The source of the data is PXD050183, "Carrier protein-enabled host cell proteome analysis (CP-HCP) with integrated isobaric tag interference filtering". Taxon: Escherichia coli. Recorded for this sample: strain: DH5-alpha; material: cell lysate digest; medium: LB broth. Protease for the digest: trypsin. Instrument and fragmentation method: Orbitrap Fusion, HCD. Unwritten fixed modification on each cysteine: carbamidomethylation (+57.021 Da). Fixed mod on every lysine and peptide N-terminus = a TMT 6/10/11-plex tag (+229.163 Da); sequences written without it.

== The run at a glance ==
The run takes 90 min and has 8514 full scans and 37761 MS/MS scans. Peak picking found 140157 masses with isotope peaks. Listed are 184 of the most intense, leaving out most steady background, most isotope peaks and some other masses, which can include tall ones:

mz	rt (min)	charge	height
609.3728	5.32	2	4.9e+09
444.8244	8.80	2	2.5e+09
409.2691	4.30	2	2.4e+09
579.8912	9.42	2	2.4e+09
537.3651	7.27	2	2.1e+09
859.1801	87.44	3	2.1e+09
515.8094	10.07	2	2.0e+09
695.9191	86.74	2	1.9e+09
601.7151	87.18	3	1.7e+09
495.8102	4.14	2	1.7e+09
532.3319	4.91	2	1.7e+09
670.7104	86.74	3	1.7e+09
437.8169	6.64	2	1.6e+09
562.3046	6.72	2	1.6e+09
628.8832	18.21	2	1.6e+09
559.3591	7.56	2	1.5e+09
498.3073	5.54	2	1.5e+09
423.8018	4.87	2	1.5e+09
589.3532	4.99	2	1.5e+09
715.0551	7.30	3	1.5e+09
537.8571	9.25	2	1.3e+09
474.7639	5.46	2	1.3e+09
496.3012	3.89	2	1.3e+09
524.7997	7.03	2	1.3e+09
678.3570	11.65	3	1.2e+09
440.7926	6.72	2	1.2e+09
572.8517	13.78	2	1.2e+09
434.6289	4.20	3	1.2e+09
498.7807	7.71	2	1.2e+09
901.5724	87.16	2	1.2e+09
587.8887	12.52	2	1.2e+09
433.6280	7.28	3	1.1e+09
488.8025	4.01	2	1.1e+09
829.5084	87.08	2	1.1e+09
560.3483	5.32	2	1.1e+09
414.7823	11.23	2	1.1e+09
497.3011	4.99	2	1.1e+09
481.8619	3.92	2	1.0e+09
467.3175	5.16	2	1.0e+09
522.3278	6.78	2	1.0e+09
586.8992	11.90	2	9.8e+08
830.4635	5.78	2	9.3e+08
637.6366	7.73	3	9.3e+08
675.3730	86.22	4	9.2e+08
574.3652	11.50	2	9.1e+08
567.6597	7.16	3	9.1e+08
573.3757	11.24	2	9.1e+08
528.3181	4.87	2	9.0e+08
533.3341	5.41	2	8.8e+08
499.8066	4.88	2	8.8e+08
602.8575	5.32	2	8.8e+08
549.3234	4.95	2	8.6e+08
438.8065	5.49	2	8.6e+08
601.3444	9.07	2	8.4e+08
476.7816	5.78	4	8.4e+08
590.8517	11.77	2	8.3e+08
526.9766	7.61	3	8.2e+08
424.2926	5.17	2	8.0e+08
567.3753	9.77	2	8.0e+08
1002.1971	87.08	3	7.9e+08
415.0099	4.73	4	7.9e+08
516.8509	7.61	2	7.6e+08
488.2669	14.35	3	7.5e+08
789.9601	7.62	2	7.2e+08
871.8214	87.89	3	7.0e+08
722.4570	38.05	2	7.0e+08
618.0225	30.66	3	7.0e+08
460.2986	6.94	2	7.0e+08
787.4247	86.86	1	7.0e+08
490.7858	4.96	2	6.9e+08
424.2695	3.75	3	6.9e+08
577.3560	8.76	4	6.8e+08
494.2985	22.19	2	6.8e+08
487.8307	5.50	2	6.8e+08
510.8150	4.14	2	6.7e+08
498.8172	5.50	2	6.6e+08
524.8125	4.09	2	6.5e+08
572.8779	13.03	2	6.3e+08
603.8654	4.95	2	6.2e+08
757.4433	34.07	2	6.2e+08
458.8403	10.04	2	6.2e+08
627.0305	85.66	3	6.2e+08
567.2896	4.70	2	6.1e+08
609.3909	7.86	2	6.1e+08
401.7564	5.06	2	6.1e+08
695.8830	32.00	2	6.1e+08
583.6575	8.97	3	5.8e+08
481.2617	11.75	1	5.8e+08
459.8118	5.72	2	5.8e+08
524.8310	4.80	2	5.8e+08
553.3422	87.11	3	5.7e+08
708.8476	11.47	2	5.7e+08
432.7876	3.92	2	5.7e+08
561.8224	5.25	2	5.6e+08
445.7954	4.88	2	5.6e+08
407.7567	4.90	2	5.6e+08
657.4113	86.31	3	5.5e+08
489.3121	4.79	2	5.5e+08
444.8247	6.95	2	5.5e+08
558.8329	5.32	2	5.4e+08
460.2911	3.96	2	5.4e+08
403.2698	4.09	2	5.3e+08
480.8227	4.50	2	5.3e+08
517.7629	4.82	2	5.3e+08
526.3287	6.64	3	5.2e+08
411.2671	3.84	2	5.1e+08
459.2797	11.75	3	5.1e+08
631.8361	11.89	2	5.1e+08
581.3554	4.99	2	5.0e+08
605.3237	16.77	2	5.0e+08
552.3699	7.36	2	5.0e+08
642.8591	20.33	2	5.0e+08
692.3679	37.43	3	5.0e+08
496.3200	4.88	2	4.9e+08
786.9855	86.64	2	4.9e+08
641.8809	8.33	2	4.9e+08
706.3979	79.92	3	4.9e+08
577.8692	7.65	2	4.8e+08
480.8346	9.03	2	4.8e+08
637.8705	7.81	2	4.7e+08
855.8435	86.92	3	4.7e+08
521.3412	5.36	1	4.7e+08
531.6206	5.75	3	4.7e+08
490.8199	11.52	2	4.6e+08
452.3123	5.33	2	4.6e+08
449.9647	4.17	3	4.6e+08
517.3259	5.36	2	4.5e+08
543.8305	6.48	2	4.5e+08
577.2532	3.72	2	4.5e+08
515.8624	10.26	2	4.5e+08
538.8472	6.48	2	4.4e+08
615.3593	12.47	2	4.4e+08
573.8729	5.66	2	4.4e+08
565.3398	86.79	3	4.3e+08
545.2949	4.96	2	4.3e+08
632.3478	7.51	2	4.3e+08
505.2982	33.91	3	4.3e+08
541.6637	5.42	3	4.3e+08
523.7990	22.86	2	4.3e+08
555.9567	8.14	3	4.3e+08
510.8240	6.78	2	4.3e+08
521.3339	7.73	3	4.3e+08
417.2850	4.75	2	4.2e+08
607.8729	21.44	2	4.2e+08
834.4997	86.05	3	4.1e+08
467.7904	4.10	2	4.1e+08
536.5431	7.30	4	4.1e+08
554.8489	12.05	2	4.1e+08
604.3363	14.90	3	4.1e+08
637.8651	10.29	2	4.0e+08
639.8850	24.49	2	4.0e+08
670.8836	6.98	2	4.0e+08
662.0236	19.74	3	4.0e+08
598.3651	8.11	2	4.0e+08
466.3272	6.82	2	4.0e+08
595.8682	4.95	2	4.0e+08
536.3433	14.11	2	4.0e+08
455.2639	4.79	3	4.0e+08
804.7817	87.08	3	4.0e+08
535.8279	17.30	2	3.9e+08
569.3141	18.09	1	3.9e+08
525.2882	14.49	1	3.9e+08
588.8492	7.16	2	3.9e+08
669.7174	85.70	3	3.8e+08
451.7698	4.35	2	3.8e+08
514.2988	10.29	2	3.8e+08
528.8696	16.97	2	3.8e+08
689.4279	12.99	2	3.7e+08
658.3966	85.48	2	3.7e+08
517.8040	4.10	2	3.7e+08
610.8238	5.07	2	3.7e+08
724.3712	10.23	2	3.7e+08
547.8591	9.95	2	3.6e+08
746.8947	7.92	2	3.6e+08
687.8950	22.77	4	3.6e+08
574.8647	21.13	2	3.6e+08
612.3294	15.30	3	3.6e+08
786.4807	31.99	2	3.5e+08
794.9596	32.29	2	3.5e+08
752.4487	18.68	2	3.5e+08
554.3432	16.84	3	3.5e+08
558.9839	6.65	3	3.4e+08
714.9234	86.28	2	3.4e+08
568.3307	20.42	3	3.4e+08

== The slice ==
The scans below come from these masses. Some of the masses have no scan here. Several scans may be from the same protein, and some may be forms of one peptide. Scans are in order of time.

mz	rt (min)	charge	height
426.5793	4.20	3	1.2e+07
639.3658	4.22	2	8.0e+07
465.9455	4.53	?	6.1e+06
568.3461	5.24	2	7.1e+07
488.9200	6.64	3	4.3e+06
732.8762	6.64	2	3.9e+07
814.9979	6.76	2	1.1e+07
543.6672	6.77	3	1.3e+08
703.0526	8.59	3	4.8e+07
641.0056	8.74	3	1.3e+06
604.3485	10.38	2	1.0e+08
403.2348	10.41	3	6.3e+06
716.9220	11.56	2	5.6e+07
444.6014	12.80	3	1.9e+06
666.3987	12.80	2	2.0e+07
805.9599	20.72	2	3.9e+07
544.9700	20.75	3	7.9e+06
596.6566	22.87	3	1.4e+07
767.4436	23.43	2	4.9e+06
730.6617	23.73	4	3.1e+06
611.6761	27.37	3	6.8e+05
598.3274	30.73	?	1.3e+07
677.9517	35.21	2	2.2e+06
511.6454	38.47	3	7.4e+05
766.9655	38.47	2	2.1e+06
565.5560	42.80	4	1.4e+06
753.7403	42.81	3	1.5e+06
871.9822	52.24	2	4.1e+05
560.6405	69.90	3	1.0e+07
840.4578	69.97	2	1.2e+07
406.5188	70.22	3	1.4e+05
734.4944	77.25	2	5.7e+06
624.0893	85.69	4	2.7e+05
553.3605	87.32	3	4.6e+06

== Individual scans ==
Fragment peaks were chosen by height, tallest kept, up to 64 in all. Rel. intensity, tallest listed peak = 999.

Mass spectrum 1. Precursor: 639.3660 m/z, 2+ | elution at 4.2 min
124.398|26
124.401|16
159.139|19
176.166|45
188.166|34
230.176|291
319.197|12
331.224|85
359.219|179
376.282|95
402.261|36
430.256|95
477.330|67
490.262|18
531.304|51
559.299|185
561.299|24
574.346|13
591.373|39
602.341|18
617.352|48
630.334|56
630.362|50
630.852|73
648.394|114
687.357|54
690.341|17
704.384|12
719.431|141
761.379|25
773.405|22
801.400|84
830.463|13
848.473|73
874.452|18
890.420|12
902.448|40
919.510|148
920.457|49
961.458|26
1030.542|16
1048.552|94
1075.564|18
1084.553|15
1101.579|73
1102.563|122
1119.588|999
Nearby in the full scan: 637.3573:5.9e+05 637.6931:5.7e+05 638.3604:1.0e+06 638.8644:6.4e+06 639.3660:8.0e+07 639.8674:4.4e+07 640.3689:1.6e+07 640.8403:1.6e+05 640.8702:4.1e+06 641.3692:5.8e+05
Matched peaks:
559.299 → b3
359.219 → b1
919.510 → y7
719.431 → y5
648.394 → y4
376.282 → y1
430.256 → b2
331.224 → a1
801.400 → b6
630.852 → precursor-NH3++
848.473 → y6
477.330 → y2
630.334 → b4
687.357 → b5
531.304 → a3
630.362 → precursor-H2O++
902.448 → b7
591.373 → y3
402.261 → a2
773.405 → a6
602.341 → a4
874.452 → a7
830.463 → y6-H2O
574.346 → y3-NH3
Candidates: {"EAEAGNTK": "near certain"}

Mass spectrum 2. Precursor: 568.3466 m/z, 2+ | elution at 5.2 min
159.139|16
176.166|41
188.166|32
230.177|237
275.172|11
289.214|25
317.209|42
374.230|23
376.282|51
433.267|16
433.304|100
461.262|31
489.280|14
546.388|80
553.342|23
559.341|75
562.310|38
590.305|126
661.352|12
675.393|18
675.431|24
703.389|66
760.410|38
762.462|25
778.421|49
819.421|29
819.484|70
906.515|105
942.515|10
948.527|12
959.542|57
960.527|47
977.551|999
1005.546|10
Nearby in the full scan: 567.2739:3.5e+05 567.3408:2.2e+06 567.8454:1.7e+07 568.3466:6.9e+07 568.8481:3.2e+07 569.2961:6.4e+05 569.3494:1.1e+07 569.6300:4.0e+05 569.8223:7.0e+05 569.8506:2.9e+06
Matched peaks:
590.305 → b4
433.304 → y2
546.388 → y3
559.341 → precursor-H2O++
819.484 → y6
703.389 → b5
376.282 → y1
317.209 → b1
562.310 → a4
760.410 → b6
461.262 → b3
762.462 → y5
289.214 → a1
675.431 → y4
374.230 → b2
675.393 → a5
433.267 → a3
Candidates: {"SGSELGK": "near certain"}

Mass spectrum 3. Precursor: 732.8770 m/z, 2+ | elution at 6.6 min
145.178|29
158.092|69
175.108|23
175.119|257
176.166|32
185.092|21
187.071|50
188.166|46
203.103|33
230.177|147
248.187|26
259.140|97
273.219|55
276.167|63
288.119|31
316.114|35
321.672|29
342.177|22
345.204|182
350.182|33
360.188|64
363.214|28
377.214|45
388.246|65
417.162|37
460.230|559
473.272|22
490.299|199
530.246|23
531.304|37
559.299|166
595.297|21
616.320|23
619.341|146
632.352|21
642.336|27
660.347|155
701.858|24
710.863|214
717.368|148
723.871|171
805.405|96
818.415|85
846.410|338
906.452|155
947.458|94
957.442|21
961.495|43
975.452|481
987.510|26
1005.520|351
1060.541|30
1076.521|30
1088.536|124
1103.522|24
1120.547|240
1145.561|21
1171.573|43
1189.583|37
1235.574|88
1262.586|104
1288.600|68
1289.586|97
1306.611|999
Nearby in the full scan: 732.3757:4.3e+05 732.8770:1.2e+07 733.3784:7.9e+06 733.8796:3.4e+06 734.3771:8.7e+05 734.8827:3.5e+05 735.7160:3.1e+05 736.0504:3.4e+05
Matched peaks:
460.230 → b2
975.452 → b7
1005.520 → y9
846.410 → b6
175.119 → y1
1120.547 → y10
490.299 → y4
345.204 → b1
723.871 → precursor-H2O++
559.299 → b3
660.347 → b4
906.452 → y8
717.368 → b5
619.341 → y5
1088.536 → b8
259.140 → y2-NH3
805.405 → y7
947.458 → a7
818.415 → a6
158.092 → y1-NH3
360.188 → y3-NH3
276.167 → y2
187.071 → internal-GE
377.214 → y3
1171.573 → b9-H2O
531.304 → a3
417.162 → internal-TGEE
1189.583 → b9
316.114 → internal-GEE
203.103 → internal-TT
288.119 → internal-TGE
1060.541 → a8
642.336 → b4-H2O
987.510 → y9-H2O
1103.522 → y10-NH3
175.108 → internal-TT-CO
473.272 → y4-NH3
185.092 → internal-TT-H2O
957.442 → b7-H2O
Candidates: {"DDVTGEELTTR": "near certain"}

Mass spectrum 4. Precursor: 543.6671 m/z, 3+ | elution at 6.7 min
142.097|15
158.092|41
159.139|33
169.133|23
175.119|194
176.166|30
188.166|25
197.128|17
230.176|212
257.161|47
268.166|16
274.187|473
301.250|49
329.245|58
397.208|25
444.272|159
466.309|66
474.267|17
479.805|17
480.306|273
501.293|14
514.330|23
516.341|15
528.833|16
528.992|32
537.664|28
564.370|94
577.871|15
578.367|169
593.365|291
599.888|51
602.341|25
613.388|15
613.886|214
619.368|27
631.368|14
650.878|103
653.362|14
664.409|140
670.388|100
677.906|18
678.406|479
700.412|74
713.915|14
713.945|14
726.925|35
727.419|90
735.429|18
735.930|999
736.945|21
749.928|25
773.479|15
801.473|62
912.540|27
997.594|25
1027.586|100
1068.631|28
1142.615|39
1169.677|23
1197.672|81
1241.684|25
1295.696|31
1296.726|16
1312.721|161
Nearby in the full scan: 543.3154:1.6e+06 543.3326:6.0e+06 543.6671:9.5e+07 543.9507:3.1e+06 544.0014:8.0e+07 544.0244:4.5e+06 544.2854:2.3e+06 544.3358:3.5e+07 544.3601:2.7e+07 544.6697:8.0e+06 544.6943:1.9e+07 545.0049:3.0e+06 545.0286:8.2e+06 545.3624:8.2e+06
Matched peaks:
678.406 → b9++
274.187 → y2
593.365 → y9++
480.306 → b5++
613.886 → b8++
175.119 → y1
578.367 → b7++
444.272 → b2
650.878 → y10++
670.388 → y6
329.245 → b1
301.250 → a1
257.161 → y2-NH3
158.092 → y1-NH3
537.664 → precursor-H2O+++
602.341 → b4
169.133 → internal-PV-CO
514.330 → y7++
197.128 → internal-PV
474.267 → y4
528.833 → b6++
516.341 → internal-GTK
631.368 → internal-DGTK
501.293 → b3
653.362 → y6-NH3
Candidates: {"VDGTKPVAEVR": "near certain"}

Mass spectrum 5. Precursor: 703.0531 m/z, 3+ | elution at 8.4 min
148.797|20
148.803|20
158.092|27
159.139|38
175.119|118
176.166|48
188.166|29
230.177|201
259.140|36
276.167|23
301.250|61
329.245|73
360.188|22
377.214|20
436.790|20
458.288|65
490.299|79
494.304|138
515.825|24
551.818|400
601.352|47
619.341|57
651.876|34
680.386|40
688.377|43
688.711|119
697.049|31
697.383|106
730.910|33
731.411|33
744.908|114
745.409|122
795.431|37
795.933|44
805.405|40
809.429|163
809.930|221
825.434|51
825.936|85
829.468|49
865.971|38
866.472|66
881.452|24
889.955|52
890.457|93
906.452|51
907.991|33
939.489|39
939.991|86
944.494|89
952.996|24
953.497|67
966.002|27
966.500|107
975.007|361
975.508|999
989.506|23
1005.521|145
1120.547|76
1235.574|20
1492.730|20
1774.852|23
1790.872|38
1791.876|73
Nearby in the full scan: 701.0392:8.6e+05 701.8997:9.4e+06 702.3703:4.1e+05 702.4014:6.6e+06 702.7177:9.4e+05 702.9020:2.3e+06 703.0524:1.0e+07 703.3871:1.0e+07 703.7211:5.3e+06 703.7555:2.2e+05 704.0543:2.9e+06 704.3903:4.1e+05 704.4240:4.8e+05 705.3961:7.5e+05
Compared with scan 3, this peptide measures about 642.40 Da heavier. Recurring here: scan 3's y2, y3, y4, y5, y7, y8, y9 and y10.
Matched peaks:
551.818 → b6++
809.930 → b11++ iso1
809.429 → b11++
1005.521 → y9
494.304 → b5++
745.409 → b10++ iso1
175.119 → y1
744.908 → b10++
697.383 → precursor-NH3+++
890.457 → y14++ iso1
825.936 → y13++ iso1
490.299 → y4
1120.547 → y10
329.245 → b1
866.472 → b12++ iso1
458.288 → b2
619.341 → y5
889.955 → y14++
906.452 → y8
825.434 → y13++
601.352 → b7++
680.386 → b9++
805.405 → y7
865.971 → b12++
259.140 → y2-NH3
651.876 → b8++
907.991 → b13-NH3++
697.049 → precursor-H2O+++
158.092 → y1-NH3
881.452 → y14-NH3++
276.167 → y2
360.188 → y3-NH3
1235.574 → y11
436.790 → b4++
377.214 → y3
Candidates: {"VEGKDDVTGEELTTR": "near certain"}

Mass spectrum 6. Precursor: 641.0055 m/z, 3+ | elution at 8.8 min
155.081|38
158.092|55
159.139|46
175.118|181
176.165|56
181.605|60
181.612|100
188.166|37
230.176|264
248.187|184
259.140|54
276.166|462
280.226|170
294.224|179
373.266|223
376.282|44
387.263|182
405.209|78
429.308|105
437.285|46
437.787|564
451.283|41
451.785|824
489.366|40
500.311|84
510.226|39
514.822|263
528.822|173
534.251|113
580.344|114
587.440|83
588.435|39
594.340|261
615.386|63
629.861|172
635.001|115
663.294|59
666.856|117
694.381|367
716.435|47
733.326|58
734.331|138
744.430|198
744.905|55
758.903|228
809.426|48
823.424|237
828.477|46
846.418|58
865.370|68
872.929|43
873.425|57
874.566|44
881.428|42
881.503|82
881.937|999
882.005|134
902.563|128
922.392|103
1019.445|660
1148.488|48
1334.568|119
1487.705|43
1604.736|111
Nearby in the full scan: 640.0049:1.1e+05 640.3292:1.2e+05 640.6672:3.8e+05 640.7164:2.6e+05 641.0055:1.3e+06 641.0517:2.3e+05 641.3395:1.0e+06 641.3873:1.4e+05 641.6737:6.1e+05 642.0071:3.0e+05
Matched peaks:
451.785 → b3++
1019.445 → y9
276.166 → y2
694.381 → b8++
594.340 → b6++
823.424 → b10++
758.903 → b9++
387.263 → b2++
175.118 → y1
294.224 → b1++
528.822 → b5++
629.861 → b7++
734.331 → y6
902.563 → b3
1334.568 → y11
635.001 → precursor-H2O+++
534.251 → y4
922.392 → y8
500.311 → b4++
405.209 → y3
865.370 → y7
663.294 → y5
158.092 → y1-NH3
259.140 → y2-NH3
1148.488 → y10
874.566 → a3
510.226 → y9++
155.081 → internal-PG
Candidates: {"KWEPGMAEEETR": "near certain"}

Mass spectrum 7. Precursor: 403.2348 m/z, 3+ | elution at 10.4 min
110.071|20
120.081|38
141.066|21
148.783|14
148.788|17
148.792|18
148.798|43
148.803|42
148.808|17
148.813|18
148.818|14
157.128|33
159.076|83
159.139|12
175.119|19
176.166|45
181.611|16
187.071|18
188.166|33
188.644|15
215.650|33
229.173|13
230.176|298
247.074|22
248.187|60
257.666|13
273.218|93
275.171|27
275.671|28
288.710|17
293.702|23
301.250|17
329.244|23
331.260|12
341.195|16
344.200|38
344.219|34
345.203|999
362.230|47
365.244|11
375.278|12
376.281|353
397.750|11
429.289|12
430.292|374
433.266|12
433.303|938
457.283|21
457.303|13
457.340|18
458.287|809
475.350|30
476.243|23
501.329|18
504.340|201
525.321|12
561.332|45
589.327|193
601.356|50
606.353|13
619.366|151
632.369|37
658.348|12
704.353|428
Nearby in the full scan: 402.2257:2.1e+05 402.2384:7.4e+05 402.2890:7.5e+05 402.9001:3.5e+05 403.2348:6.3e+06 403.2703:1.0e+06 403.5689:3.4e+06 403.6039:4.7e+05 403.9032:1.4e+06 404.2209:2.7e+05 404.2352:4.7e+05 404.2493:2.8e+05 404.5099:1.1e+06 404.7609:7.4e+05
Matched peaks:
345.203 → b1
433.303 → y2
458.287 → b2
704.353 → b4
430.292 → a2
376.281 → y1
504.340 → y3
589.327 → b3
619.366 → y4
601.356 → y4-H2O
561.332 → a3
188.644 → y1++
Candidates: {"DIMDAGK": "near certain"}

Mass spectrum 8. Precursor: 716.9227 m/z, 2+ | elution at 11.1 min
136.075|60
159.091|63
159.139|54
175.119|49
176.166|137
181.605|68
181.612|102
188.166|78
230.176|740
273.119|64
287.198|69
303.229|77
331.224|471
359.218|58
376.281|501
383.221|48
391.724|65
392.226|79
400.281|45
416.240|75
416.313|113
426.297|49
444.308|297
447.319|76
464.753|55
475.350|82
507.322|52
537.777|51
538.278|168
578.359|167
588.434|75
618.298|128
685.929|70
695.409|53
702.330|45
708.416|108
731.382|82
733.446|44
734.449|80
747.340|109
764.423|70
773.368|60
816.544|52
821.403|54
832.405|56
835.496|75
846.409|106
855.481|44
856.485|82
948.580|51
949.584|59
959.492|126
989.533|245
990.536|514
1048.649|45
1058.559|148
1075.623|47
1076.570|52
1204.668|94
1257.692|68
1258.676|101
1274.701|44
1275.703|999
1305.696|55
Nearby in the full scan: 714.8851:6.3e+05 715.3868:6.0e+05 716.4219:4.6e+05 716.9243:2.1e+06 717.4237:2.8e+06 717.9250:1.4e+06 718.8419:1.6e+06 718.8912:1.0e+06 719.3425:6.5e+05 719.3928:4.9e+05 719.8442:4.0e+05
Matched peaks:
376.281 → y1
331.224 → b1
444.308 → b2
989.533 → y7
578.359 → y3
416.313 → a2
708.416 → precursor-NH3++
303.229 → a1
764.423 → y5
507.322 → y2
426.297 → b2-H2O
855.481 → b6
Candidates: {"TIPQADAMK": "near certain"}

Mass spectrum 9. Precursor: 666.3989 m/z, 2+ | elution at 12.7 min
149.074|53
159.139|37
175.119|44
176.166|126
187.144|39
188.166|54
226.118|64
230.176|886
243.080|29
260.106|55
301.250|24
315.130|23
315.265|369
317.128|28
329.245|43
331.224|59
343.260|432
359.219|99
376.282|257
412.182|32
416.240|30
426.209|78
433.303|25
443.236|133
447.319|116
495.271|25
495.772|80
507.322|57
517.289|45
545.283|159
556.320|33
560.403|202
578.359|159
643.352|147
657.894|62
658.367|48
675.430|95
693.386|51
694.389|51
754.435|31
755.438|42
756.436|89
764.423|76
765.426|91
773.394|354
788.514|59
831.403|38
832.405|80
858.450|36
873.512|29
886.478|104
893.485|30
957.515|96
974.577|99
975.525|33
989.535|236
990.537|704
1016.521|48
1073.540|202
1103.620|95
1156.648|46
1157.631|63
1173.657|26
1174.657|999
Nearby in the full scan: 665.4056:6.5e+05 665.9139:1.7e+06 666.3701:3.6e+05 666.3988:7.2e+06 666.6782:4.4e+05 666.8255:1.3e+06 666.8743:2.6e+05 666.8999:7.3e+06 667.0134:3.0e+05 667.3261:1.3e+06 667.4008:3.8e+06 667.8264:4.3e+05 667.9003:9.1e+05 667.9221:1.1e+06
Relative to scan 8, this peptide measures about 101.05 Da lighter. Shared peaks include scan 8's y1, y2, y3, y5 and y7. Moved by the same mass: that scan's b2 to 343.260 (b1 here), b6 to 754.435 (b5 here).
Matched peaks:
343.260 → b1
315.265 → a1
376.282 → y1
989.535 → y7
578.359 → y3
764.423 → y5
657.894 → precursor-NH3++
507.322 → y2
693.386 → y4
754.435 → b5
495.271 → y7++
Candidates: {"IPQADAMK": "near certain"}

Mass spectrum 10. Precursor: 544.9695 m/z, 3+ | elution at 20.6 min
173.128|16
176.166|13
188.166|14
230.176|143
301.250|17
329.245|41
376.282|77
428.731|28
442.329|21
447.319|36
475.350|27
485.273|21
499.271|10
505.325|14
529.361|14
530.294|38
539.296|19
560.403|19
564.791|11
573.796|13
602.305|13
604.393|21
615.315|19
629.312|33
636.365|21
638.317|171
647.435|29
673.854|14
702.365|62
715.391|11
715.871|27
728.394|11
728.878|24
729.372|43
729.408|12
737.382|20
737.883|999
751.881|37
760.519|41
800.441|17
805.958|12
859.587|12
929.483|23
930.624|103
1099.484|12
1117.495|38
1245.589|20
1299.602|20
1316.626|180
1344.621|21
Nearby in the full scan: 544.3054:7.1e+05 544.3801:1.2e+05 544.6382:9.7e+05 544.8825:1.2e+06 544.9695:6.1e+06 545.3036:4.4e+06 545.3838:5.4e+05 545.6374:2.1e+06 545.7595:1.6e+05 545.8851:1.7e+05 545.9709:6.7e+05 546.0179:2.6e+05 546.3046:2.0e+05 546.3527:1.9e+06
Matched peaks: none
Candidates: none found

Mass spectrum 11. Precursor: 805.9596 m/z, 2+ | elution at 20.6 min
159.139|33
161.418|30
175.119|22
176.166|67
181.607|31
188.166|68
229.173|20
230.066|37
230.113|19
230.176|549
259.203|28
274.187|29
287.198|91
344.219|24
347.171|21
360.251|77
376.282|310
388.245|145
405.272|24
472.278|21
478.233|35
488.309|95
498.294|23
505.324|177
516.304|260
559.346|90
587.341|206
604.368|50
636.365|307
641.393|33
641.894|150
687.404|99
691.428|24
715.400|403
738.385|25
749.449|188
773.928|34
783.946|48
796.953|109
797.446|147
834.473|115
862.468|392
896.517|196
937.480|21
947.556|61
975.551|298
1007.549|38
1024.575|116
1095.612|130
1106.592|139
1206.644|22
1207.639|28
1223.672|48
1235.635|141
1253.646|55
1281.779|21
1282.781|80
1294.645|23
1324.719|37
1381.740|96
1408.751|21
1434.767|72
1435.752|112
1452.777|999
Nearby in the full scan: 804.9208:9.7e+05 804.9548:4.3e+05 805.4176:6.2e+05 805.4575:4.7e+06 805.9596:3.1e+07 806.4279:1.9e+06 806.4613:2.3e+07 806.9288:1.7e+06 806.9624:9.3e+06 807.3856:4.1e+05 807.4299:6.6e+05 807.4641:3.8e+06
Matched peaks:
715.400 → b5
862.468 → b6
376.282 → y1
636.365 → y3
975.551 → b7
516.304 → b3
587.341 → b4
896.517 → y5
749.449 → y4
505.324 → y2
797.446 → precursor-NH3++
388.245 → b2
1235.635 → b9
1106.592 → b8
1095.612 → y7
1024.575 → y6
834.473 → a6
796.953 → precursor-H2O++
687.404 → a5
488.309 → a3
287.198 → b1
559.346 → a4
360.251 → a2
947.556 → a7
1223.672 → y8
1007.549 → y6-NH3
1324.719 → y9
1207.639 → a9
259.203 → a1
498.294 → b3-H2O
1206.644 → y8-NH3
347.171 → internal-AQF
230.113 → internal-TQ
Candidates: {"GTQAQFIMEK": "near certain"}

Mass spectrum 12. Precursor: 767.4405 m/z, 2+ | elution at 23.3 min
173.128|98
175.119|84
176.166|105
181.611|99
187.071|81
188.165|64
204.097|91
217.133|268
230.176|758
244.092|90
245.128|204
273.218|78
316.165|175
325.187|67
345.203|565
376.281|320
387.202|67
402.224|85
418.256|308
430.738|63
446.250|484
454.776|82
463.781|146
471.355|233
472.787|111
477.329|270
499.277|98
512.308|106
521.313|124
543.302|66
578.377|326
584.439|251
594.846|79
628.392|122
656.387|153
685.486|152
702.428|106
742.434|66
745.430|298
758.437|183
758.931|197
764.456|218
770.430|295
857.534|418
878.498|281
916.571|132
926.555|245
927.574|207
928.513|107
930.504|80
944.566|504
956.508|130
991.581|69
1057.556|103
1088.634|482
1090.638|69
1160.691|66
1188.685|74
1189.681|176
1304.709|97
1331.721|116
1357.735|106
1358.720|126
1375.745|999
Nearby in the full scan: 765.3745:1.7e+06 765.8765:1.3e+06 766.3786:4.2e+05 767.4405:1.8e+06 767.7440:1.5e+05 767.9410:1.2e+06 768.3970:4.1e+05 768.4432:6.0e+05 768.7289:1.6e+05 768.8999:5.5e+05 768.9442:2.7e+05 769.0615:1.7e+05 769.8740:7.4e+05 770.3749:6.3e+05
Matched peaks:
345.203 → b1
446.250 → b2
1088.634 → y7
578.377 → y3
376.281 → y1
418.256 → a2
770.430 → b5
878.498 → y5
477.329 → y2
764.456 → y4
758.931 → precursor-NH3++
758.437 → precursor-H2O++
1189.681 → y8
656.387 → b4
956.508 → b6
628.392 → a4
928.513 → a6
1057.556 → b7
991.581 → y6
325.187 → internal-PIN
543.302 → b3
742.434 → a5
Candidates: {"DTPINWTTK": "near certain"}

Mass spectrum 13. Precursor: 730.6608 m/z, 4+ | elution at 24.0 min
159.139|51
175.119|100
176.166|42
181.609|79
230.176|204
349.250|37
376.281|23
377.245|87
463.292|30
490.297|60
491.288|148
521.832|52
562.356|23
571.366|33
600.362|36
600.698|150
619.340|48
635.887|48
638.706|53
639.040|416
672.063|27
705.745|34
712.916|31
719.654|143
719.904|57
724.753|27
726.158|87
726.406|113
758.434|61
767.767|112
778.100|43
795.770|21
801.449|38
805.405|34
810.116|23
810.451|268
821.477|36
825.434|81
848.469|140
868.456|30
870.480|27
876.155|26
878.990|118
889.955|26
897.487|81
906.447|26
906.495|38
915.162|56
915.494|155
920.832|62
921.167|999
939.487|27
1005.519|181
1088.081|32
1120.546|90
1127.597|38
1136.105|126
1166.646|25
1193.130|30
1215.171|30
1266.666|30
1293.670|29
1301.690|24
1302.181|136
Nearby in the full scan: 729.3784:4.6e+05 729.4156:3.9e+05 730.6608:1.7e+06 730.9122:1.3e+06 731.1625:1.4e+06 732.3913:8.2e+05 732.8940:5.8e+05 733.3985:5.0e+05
Compared with scan 5, the neutral mass is about 812.48 Da heavier. The peaks in common include that scan's y4, y5, y7, y8, y9, y10, y13++ and y14++.
Matched peaks:
639.040 → b11+++
810.451 → y18+++
1005.519 → y9
600.698 → b10+++
491.288 → b2
848.469 → b17+++
726.406 → precursor-NH3++++
767.767 → b15+++
175.119 → y1
1120.546 → y10
726.158 → precursor-H2O++++
377.245 → b1
825.434 → y13++
490.297 → y4
521.832 → b5++
619.340 → y5
635.887 → b7++
778.100 → y17+++
349.250 → a1
705.745 → b13+++
805.405 → y7
571.366 → b6++
463.292 → a2
1215.171 → y18++
939.487 → y15++
724.753 → b14+++
672.063 → b12+++
889.955 → y14++
906.447 → y8
1166.646 → y17++
562.356 → b9+++
Candidates: {"FNPPKVEGKDDVTGEELTTR": "near certain"}

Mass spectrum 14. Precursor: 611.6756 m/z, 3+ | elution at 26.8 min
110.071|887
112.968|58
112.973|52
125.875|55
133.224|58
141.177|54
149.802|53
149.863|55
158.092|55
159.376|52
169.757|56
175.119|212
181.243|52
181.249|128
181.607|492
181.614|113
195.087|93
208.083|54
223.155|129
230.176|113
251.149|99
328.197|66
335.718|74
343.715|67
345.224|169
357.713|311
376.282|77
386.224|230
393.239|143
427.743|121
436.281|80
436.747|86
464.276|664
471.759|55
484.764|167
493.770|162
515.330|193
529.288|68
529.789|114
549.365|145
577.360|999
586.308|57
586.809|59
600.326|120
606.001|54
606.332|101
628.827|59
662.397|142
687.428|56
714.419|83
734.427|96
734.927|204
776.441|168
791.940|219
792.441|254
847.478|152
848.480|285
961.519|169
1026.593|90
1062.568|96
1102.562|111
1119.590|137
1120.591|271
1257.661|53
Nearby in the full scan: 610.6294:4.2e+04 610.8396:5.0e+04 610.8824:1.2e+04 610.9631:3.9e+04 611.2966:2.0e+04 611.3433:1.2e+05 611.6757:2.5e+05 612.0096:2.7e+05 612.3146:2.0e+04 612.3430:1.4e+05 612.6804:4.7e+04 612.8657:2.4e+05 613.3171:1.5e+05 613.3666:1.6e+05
Matched peaks:
577.360 → b3
110.071 → Imm-H
464.276 → b2
357.713 → b4++
386.224 → b5++
175.119 → y1
515.330 → y5
345.224 → y3
961.519 → y9
776.441 → y7
484.764 → b7-H2O++
493.770 → b7++
847.478 → y8
549.365 → a3
393.239 → b1
662.397 → y6
1119.590 → y11
223.155 → internal-IH-CO
427.743 → b6-H2O++
1102.562 → y11-NH3
606.332 → precursor-NH3+++ iso1
251.149 → internal-IH
1062.568 → y10
195.087 → internal-HG
436.747 → b6++
714.419 → b4
436.281 → a2
529.288 → b8++
328.197 → y3-NH3
586.809 → b9++ iso1
628.827 → y12++
586.308 → b9++
158.092 → y1-NH3
606.001 → precursor-NH3+++
Candidates: {"YAIHGTNANFGIGLR": "near certain"}

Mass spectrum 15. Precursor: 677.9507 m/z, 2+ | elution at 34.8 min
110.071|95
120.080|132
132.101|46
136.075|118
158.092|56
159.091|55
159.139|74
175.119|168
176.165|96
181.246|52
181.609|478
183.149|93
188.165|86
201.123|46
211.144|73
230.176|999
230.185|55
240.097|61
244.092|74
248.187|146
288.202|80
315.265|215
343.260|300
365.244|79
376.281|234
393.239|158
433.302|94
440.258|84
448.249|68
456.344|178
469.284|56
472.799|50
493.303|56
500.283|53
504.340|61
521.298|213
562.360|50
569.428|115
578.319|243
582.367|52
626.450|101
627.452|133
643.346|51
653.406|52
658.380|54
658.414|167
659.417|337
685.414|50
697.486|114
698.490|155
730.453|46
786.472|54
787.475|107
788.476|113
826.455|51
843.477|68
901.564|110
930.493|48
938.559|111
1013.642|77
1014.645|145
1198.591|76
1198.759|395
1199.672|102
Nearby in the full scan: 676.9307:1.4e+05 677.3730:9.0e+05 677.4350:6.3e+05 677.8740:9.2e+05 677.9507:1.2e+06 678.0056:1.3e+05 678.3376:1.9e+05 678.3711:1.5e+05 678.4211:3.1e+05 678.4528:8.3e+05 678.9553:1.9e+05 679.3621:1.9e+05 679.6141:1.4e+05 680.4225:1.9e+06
Matched peaks:
343.260 → b1
376.281 → y1
315.265 → a1
456.344 → b2
658.414 → y5
569.428 → b3
697.486 → b5
626.450 → b4
433.302 → y2
504.340 → y3
786.472 → y7
Candidates: {"ILLGAPGAGK": "near certain"}

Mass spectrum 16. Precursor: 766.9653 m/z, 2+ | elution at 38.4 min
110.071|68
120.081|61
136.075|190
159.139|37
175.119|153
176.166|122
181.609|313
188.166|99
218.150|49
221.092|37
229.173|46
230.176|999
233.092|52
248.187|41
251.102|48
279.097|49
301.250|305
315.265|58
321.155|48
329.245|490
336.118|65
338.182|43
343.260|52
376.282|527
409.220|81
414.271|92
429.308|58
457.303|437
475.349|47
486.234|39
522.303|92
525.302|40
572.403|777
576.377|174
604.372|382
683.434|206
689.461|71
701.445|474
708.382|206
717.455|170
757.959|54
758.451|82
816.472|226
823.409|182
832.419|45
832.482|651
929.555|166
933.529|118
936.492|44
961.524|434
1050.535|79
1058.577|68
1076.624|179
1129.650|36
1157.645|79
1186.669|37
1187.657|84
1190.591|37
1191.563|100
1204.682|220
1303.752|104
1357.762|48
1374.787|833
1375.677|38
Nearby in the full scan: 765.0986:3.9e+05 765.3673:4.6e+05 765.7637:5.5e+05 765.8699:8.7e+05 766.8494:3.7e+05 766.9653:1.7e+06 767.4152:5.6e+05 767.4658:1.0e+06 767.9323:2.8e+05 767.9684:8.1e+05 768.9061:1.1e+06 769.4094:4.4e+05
Matched peaks:
572.403 → y3
832.482 → b5
376.282 → y1
329.245 → b1
701.445 → y4
457.303 → b2
961.524 → b6
604.372 → b3
301.250 → a1
816.472 → y5
1204.682 → y8
683.434 → y4-H2O
1076.624 → y7
576.377 → a3
717.455 → b4
929.555 → y6
933.529 → a6
1187.657 → y8-NH3
758.451 → precursor-NH3++
1157.645 → b8
689.461 → a4
1058.577 → b7
120.081 → Imm-F
429.308 → a2
757.959 → precursor-H2O++
475.349 → y2
1186.669 → y8-H2O
1129.650 → a8
Candidates: {"VQFIDEPVK": "near certain"}

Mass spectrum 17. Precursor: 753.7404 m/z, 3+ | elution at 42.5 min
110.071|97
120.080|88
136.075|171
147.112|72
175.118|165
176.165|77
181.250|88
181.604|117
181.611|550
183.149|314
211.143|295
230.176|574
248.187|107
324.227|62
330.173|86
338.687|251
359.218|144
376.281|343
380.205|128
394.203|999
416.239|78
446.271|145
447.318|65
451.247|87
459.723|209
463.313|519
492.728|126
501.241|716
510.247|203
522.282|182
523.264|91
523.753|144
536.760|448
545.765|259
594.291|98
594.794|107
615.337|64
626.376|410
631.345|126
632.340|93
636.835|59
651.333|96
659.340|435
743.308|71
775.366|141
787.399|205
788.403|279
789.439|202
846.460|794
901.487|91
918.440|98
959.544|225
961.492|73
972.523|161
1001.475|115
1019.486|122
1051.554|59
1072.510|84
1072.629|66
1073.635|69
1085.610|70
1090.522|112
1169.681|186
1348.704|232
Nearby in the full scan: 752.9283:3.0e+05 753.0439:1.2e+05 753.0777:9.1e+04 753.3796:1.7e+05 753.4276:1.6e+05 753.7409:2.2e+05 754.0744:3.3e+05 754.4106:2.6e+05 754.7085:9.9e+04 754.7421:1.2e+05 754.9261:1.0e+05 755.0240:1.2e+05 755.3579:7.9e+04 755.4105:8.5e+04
Matched peaks:
394.203 → b4++
846.460 → y5
501.241 → b6-H2O++
463.313 → y2
536.760 → b7-H2O++
659.340 → b3
626.376 → y3
376.281 → y1
183.149 → internal-PL-CO
211.143 → internal-PL
545.765 → b7++
959.544 → y6
459.723 → b5++
787.399 → b4
510.247 → b6++
789.439 → y4
1169.681 → y8
522.282 → b2
136.075 → Imm-Y
359.218 → b1
631.345 → a3
1019.486 → b6
1001.475 → b6-H2O
1090.522 → b7
594.794 → b8++ iso1
918.440 → b5
594.291 → b8++
110.071 → Imm-H
330.173 → b3++
1072.510 → b7-H2O
1073.635 → y7 iso1
1072.629 → y7
324.227 → internal-PLI
Candidates: {"EYHQMTAPLIGYYSK": "near certain"}

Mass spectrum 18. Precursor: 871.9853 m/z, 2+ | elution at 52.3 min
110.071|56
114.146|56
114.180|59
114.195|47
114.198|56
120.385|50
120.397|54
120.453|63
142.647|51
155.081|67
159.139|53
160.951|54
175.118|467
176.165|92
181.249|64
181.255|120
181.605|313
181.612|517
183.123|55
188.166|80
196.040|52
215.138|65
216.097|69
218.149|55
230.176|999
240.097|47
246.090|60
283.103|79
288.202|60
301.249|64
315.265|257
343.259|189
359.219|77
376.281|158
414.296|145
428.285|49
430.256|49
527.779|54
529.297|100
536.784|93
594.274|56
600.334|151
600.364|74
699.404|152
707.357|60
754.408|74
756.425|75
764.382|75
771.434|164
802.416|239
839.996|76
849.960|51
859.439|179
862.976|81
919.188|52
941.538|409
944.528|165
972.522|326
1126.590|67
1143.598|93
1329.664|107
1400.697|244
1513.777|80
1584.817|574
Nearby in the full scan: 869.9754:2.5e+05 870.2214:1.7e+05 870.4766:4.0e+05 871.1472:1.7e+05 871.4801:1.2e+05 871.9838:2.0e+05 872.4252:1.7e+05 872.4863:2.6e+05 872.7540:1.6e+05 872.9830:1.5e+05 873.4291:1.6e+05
Matched peaks:
175.118 → y1
941.538 → y9
972.522 → b8
315.265 → a1
1400.697 → y14
802.416 → b6
343.259 → b1
859.439 → b7
944.528 → a8
771.434 → y7
600.334 → y5-NH3
414.296 → b2
1329.664 → y13
1143.598 → y11
862.976 → precursor-H2O++
600.364 → b4
754.408 → y7-NH3
1126.590 → b10
Candidates: {"IAGESDGLPGITIDR": "near certain"}

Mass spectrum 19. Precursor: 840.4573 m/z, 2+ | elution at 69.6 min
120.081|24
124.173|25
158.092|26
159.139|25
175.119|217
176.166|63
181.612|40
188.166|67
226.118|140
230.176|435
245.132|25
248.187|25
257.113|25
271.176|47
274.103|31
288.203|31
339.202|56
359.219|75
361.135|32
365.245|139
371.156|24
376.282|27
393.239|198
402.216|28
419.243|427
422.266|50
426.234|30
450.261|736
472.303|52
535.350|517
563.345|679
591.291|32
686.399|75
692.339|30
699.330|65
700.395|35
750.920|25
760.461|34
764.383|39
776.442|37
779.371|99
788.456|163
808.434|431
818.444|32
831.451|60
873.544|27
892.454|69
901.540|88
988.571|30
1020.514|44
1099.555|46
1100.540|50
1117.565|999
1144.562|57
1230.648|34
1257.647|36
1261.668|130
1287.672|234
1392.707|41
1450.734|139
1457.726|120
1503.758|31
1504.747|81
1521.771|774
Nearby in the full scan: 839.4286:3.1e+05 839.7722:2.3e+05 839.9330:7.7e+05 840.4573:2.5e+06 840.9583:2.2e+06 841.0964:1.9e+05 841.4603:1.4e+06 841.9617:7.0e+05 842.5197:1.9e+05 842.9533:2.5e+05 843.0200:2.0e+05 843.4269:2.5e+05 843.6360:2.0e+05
Matched peaks:
1117.565 → y10
563.345 → b3
419.243 → y3
1287.672 → y12
175.119 → y1
788.456 → b5
226.118 → internal-PQ
1261.668 → b10
779.371 → y7
901.540 → b6
892.454 → y8
831.451 → precursor-H2O++
339.202 → internal-IPQ
1100.540 → y10-NH3
271.176 → y2-NH3
1099.555 → y10-H2O
1020.514 → y9
1392.707 → b11
1230.648 → y11
361.135 → internal-STGD
591.291 → y5
274.103 → internal-TGD
288.203 → y2
988.571 → b7
692.339 → y6
426.234 → internal-PQIS
402.216 → y3-NH3
873.544 → a6
158.092 → y1-NH3
245.132 → internal-ML
Candidates: {"YGIPQISTGDMLR": "near certain"}

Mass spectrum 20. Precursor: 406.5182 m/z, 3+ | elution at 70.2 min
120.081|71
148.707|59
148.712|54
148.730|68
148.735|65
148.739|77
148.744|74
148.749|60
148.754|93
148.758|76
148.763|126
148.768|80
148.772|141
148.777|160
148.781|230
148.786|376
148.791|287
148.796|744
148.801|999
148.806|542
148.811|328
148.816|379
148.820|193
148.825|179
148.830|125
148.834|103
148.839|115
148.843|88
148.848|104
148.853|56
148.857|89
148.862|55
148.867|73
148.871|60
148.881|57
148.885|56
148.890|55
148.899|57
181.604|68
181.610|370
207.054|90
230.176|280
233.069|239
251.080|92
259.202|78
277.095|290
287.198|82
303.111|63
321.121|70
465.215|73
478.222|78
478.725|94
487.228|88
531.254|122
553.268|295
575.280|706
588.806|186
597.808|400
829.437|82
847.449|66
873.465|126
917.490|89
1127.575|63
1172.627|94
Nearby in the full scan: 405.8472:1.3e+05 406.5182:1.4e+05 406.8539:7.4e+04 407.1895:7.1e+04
Matched peaks: none
Candidates: none found

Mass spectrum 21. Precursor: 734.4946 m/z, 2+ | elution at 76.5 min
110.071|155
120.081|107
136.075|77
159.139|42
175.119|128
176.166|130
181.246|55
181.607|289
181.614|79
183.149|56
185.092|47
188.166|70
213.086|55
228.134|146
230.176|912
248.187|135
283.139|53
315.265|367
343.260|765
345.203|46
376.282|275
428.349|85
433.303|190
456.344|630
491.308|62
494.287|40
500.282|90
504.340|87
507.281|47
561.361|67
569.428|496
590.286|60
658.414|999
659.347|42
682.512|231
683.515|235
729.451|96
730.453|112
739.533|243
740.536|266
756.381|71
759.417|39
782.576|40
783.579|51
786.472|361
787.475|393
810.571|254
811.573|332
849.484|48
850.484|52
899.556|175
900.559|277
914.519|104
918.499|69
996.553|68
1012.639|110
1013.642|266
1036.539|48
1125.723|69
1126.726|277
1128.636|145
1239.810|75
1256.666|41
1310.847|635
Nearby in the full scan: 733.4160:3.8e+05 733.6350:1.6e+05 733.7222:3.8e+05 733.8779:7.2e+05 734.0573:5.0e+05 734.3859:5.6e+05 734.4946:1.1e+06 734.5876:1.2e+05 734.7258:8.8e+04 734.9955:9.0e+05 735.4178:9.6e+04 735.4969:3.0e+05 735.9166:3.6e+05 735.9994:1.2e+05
Relative to scan 15, this peptide measures about 113.09 Da heavier. Shared peaks include that scan's b1, b2, b3, y1, y2, y3, y5 and y7. Moved by the same mass: scan 15's b4 to 739.533 (b5 here), b5 to 810.571 (b6 here).
Matched peaks:
658.414 → y5
343.260 → b1
456.344 → b2
569.428 → b3
315.265 → a1
786.472 → y7
376.282 → y1
810.571 → b6
739.533 → b5
682.512 → b4
433.303 → y2
899.556 → y8
1012.639 → y9
729.451 → y6
504.340 → y3
428.349 → a2
1125.723 → y10
561.361 → y4
782.576 → a6
Candidates: {"IILLGAPGAGK": "near certain"}

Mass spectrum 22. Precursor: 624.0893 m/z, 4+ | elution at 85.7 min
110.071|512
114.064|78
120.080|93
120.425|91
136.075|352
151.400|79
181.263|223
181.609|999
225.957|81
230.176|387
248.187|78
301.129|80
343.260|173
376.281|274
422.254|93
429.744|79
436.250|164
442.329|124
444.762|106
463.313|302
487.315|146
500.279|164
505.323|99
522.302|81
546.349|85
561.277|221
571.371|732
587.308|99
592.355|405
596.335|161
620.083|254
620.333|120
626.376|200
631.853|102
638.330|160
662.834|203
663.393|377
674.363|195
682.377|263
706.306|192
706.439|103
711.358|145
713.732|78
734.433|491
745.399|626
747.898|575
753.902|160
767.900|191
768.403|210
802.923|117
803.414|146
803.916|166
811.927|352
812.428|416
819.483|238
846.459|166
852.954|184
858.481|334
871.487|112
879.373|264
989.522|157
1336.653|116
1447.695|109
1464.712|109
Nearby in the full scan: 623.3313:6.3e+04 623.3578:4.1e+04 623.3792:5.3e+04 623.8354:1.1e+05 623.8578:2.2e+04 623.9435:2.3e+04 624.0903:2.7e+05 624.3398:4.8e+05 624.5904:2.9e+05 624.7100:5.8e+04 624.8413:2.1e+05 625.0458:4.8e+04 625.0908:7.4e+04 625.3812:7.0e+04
Matched peaks: none
Candidates: unassigned

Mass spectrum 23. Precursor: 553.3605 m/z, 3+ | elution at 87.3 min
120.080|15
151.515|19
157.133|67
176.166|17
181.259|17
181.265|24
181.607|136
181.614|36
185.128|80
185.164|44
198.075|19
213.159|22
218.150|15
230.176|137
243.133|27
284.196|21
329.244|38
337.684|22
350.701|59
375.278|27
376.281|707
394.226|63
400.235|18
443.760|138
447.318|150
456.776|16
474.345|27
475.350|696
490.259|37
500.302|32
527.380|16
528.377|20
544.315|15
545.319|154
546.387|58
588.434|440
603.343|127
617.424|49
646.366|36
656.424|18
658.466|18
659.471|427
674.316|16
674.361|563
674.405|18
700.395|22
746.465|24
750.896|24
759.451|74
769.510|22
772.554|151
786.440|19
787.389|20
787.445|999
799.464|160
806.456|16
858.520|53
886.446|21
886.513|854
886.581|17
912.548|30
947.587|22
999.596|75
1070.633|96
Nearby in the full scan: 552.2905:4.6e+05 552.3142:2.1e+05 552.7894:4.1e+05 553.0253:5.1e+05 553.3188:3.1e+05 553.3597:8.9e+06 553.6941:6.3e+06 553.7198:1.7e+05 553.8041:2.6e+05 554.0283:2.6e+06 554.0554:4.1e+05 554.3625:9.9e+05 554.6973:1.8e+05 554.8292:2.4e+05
Matched peaks:
787.445 → b5
886.513 → b6
376.281 → y1
475.350 → y2
674.361 → b4
588.434 → y3
659.471 → y4
545.319 → b3
772.554 → y5
1070.633 → b8
185.128 → internal-IA
999.596 → b7
759.451 → a5
157.133 → internal-IA-CO
858.520 → a6
185.164 → internal-LV-CO
329.244 → b1
646.366 → a4
243.133 → internal-EL
213.159 → internal-LV
Candidates: {"VTDELVIALVK": "near certain"}

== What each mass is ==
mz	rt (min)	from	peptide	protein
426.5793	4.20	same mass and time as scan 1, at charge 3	EAEAGNTK	adk
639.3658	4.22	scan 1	EAEAGNTK	adk
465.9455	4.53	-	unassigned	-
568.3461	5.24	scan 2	SGSELGK	adk
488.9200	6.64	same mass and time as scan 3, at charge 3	DDVTGEELTTR	adk
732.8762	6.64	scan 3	DDVTGEELTTR	adk
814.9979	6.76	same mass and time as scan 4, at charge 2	VDGTKPVAEVR	adk
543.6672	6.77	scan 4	VDGTKPVAEVR	adk
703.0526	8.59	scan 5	VEGKDDVTGEELTTR	adk
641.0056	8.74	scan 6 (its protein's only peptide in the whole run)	KWEPGMAEEETR	cysH (rests on one peptide)
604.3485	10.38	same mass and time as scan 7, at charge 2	DIMDAGK	adk
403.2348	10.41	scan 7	DIMDAGK	adk
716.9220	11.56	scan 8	TIPQADAMK	adk
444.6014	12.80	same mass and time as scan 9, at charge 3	IPQADAMK	adk
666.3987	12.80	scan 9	IPQADAMK	adk
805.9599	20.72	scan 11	GTQAQFIMEK	adk
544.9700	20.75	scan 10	unassigned	-
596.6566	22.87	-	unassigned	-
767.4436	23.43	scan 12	DTPINWTTK	ybiS
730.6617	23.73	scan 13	FNPPKVEGKDDVTGEELTTR	adk
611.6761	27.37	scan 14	YAIHGTNANFGIGLR	ybiS (or a close relative)
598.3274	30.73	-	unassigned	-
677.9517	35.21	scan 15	ILLGAPGAGK	adk
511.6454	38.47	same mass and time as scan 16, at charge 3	VQFIDEPVK	ybiS
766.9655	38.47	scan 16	VQFIDEPVK	ybiS
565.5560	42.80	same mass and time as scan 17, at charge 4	EYHQMTAPLIGYYSK	adk
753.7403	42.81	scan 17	EYHQMTAPLIGYYSK	adk
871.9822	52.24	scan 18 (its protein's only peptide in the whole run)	IAGESDGLPGITIDR	rlmI (rests on one peptide)
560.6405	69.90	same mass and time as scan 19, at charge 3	YGIPQISTGDMLR	adk
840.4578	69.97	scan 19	YGIPQISTGDMLR	adk
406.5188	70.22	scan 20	unassigned	-
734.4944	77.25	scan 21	IILLGAPGAGK	adk
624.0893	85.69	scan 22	unassigned	-
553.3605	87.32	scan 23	VTDELVIALVK	adk

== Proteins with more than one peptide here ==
- Scans 1, 2, 3, 4, 5, 7, 8, 9, 11, 13, 15, 17, 19, 21 and 23: 15 peptides of Adenylate kinase (adk, P69442). These scans cover residues 3-36, 41-47, 51-57, 59-69, 89-97, 137-156, 170-192 and 196-206 of its 214 residues.
- Scans 12, 14 and 16: 3 peptides of Probable L,D-transpeptidase YbiS (ybiS, P0AAY0). These scans cover residues 133-141, 191-205 and 231-239 of its 306 residues. 1 of the peptides could also come from a close relative.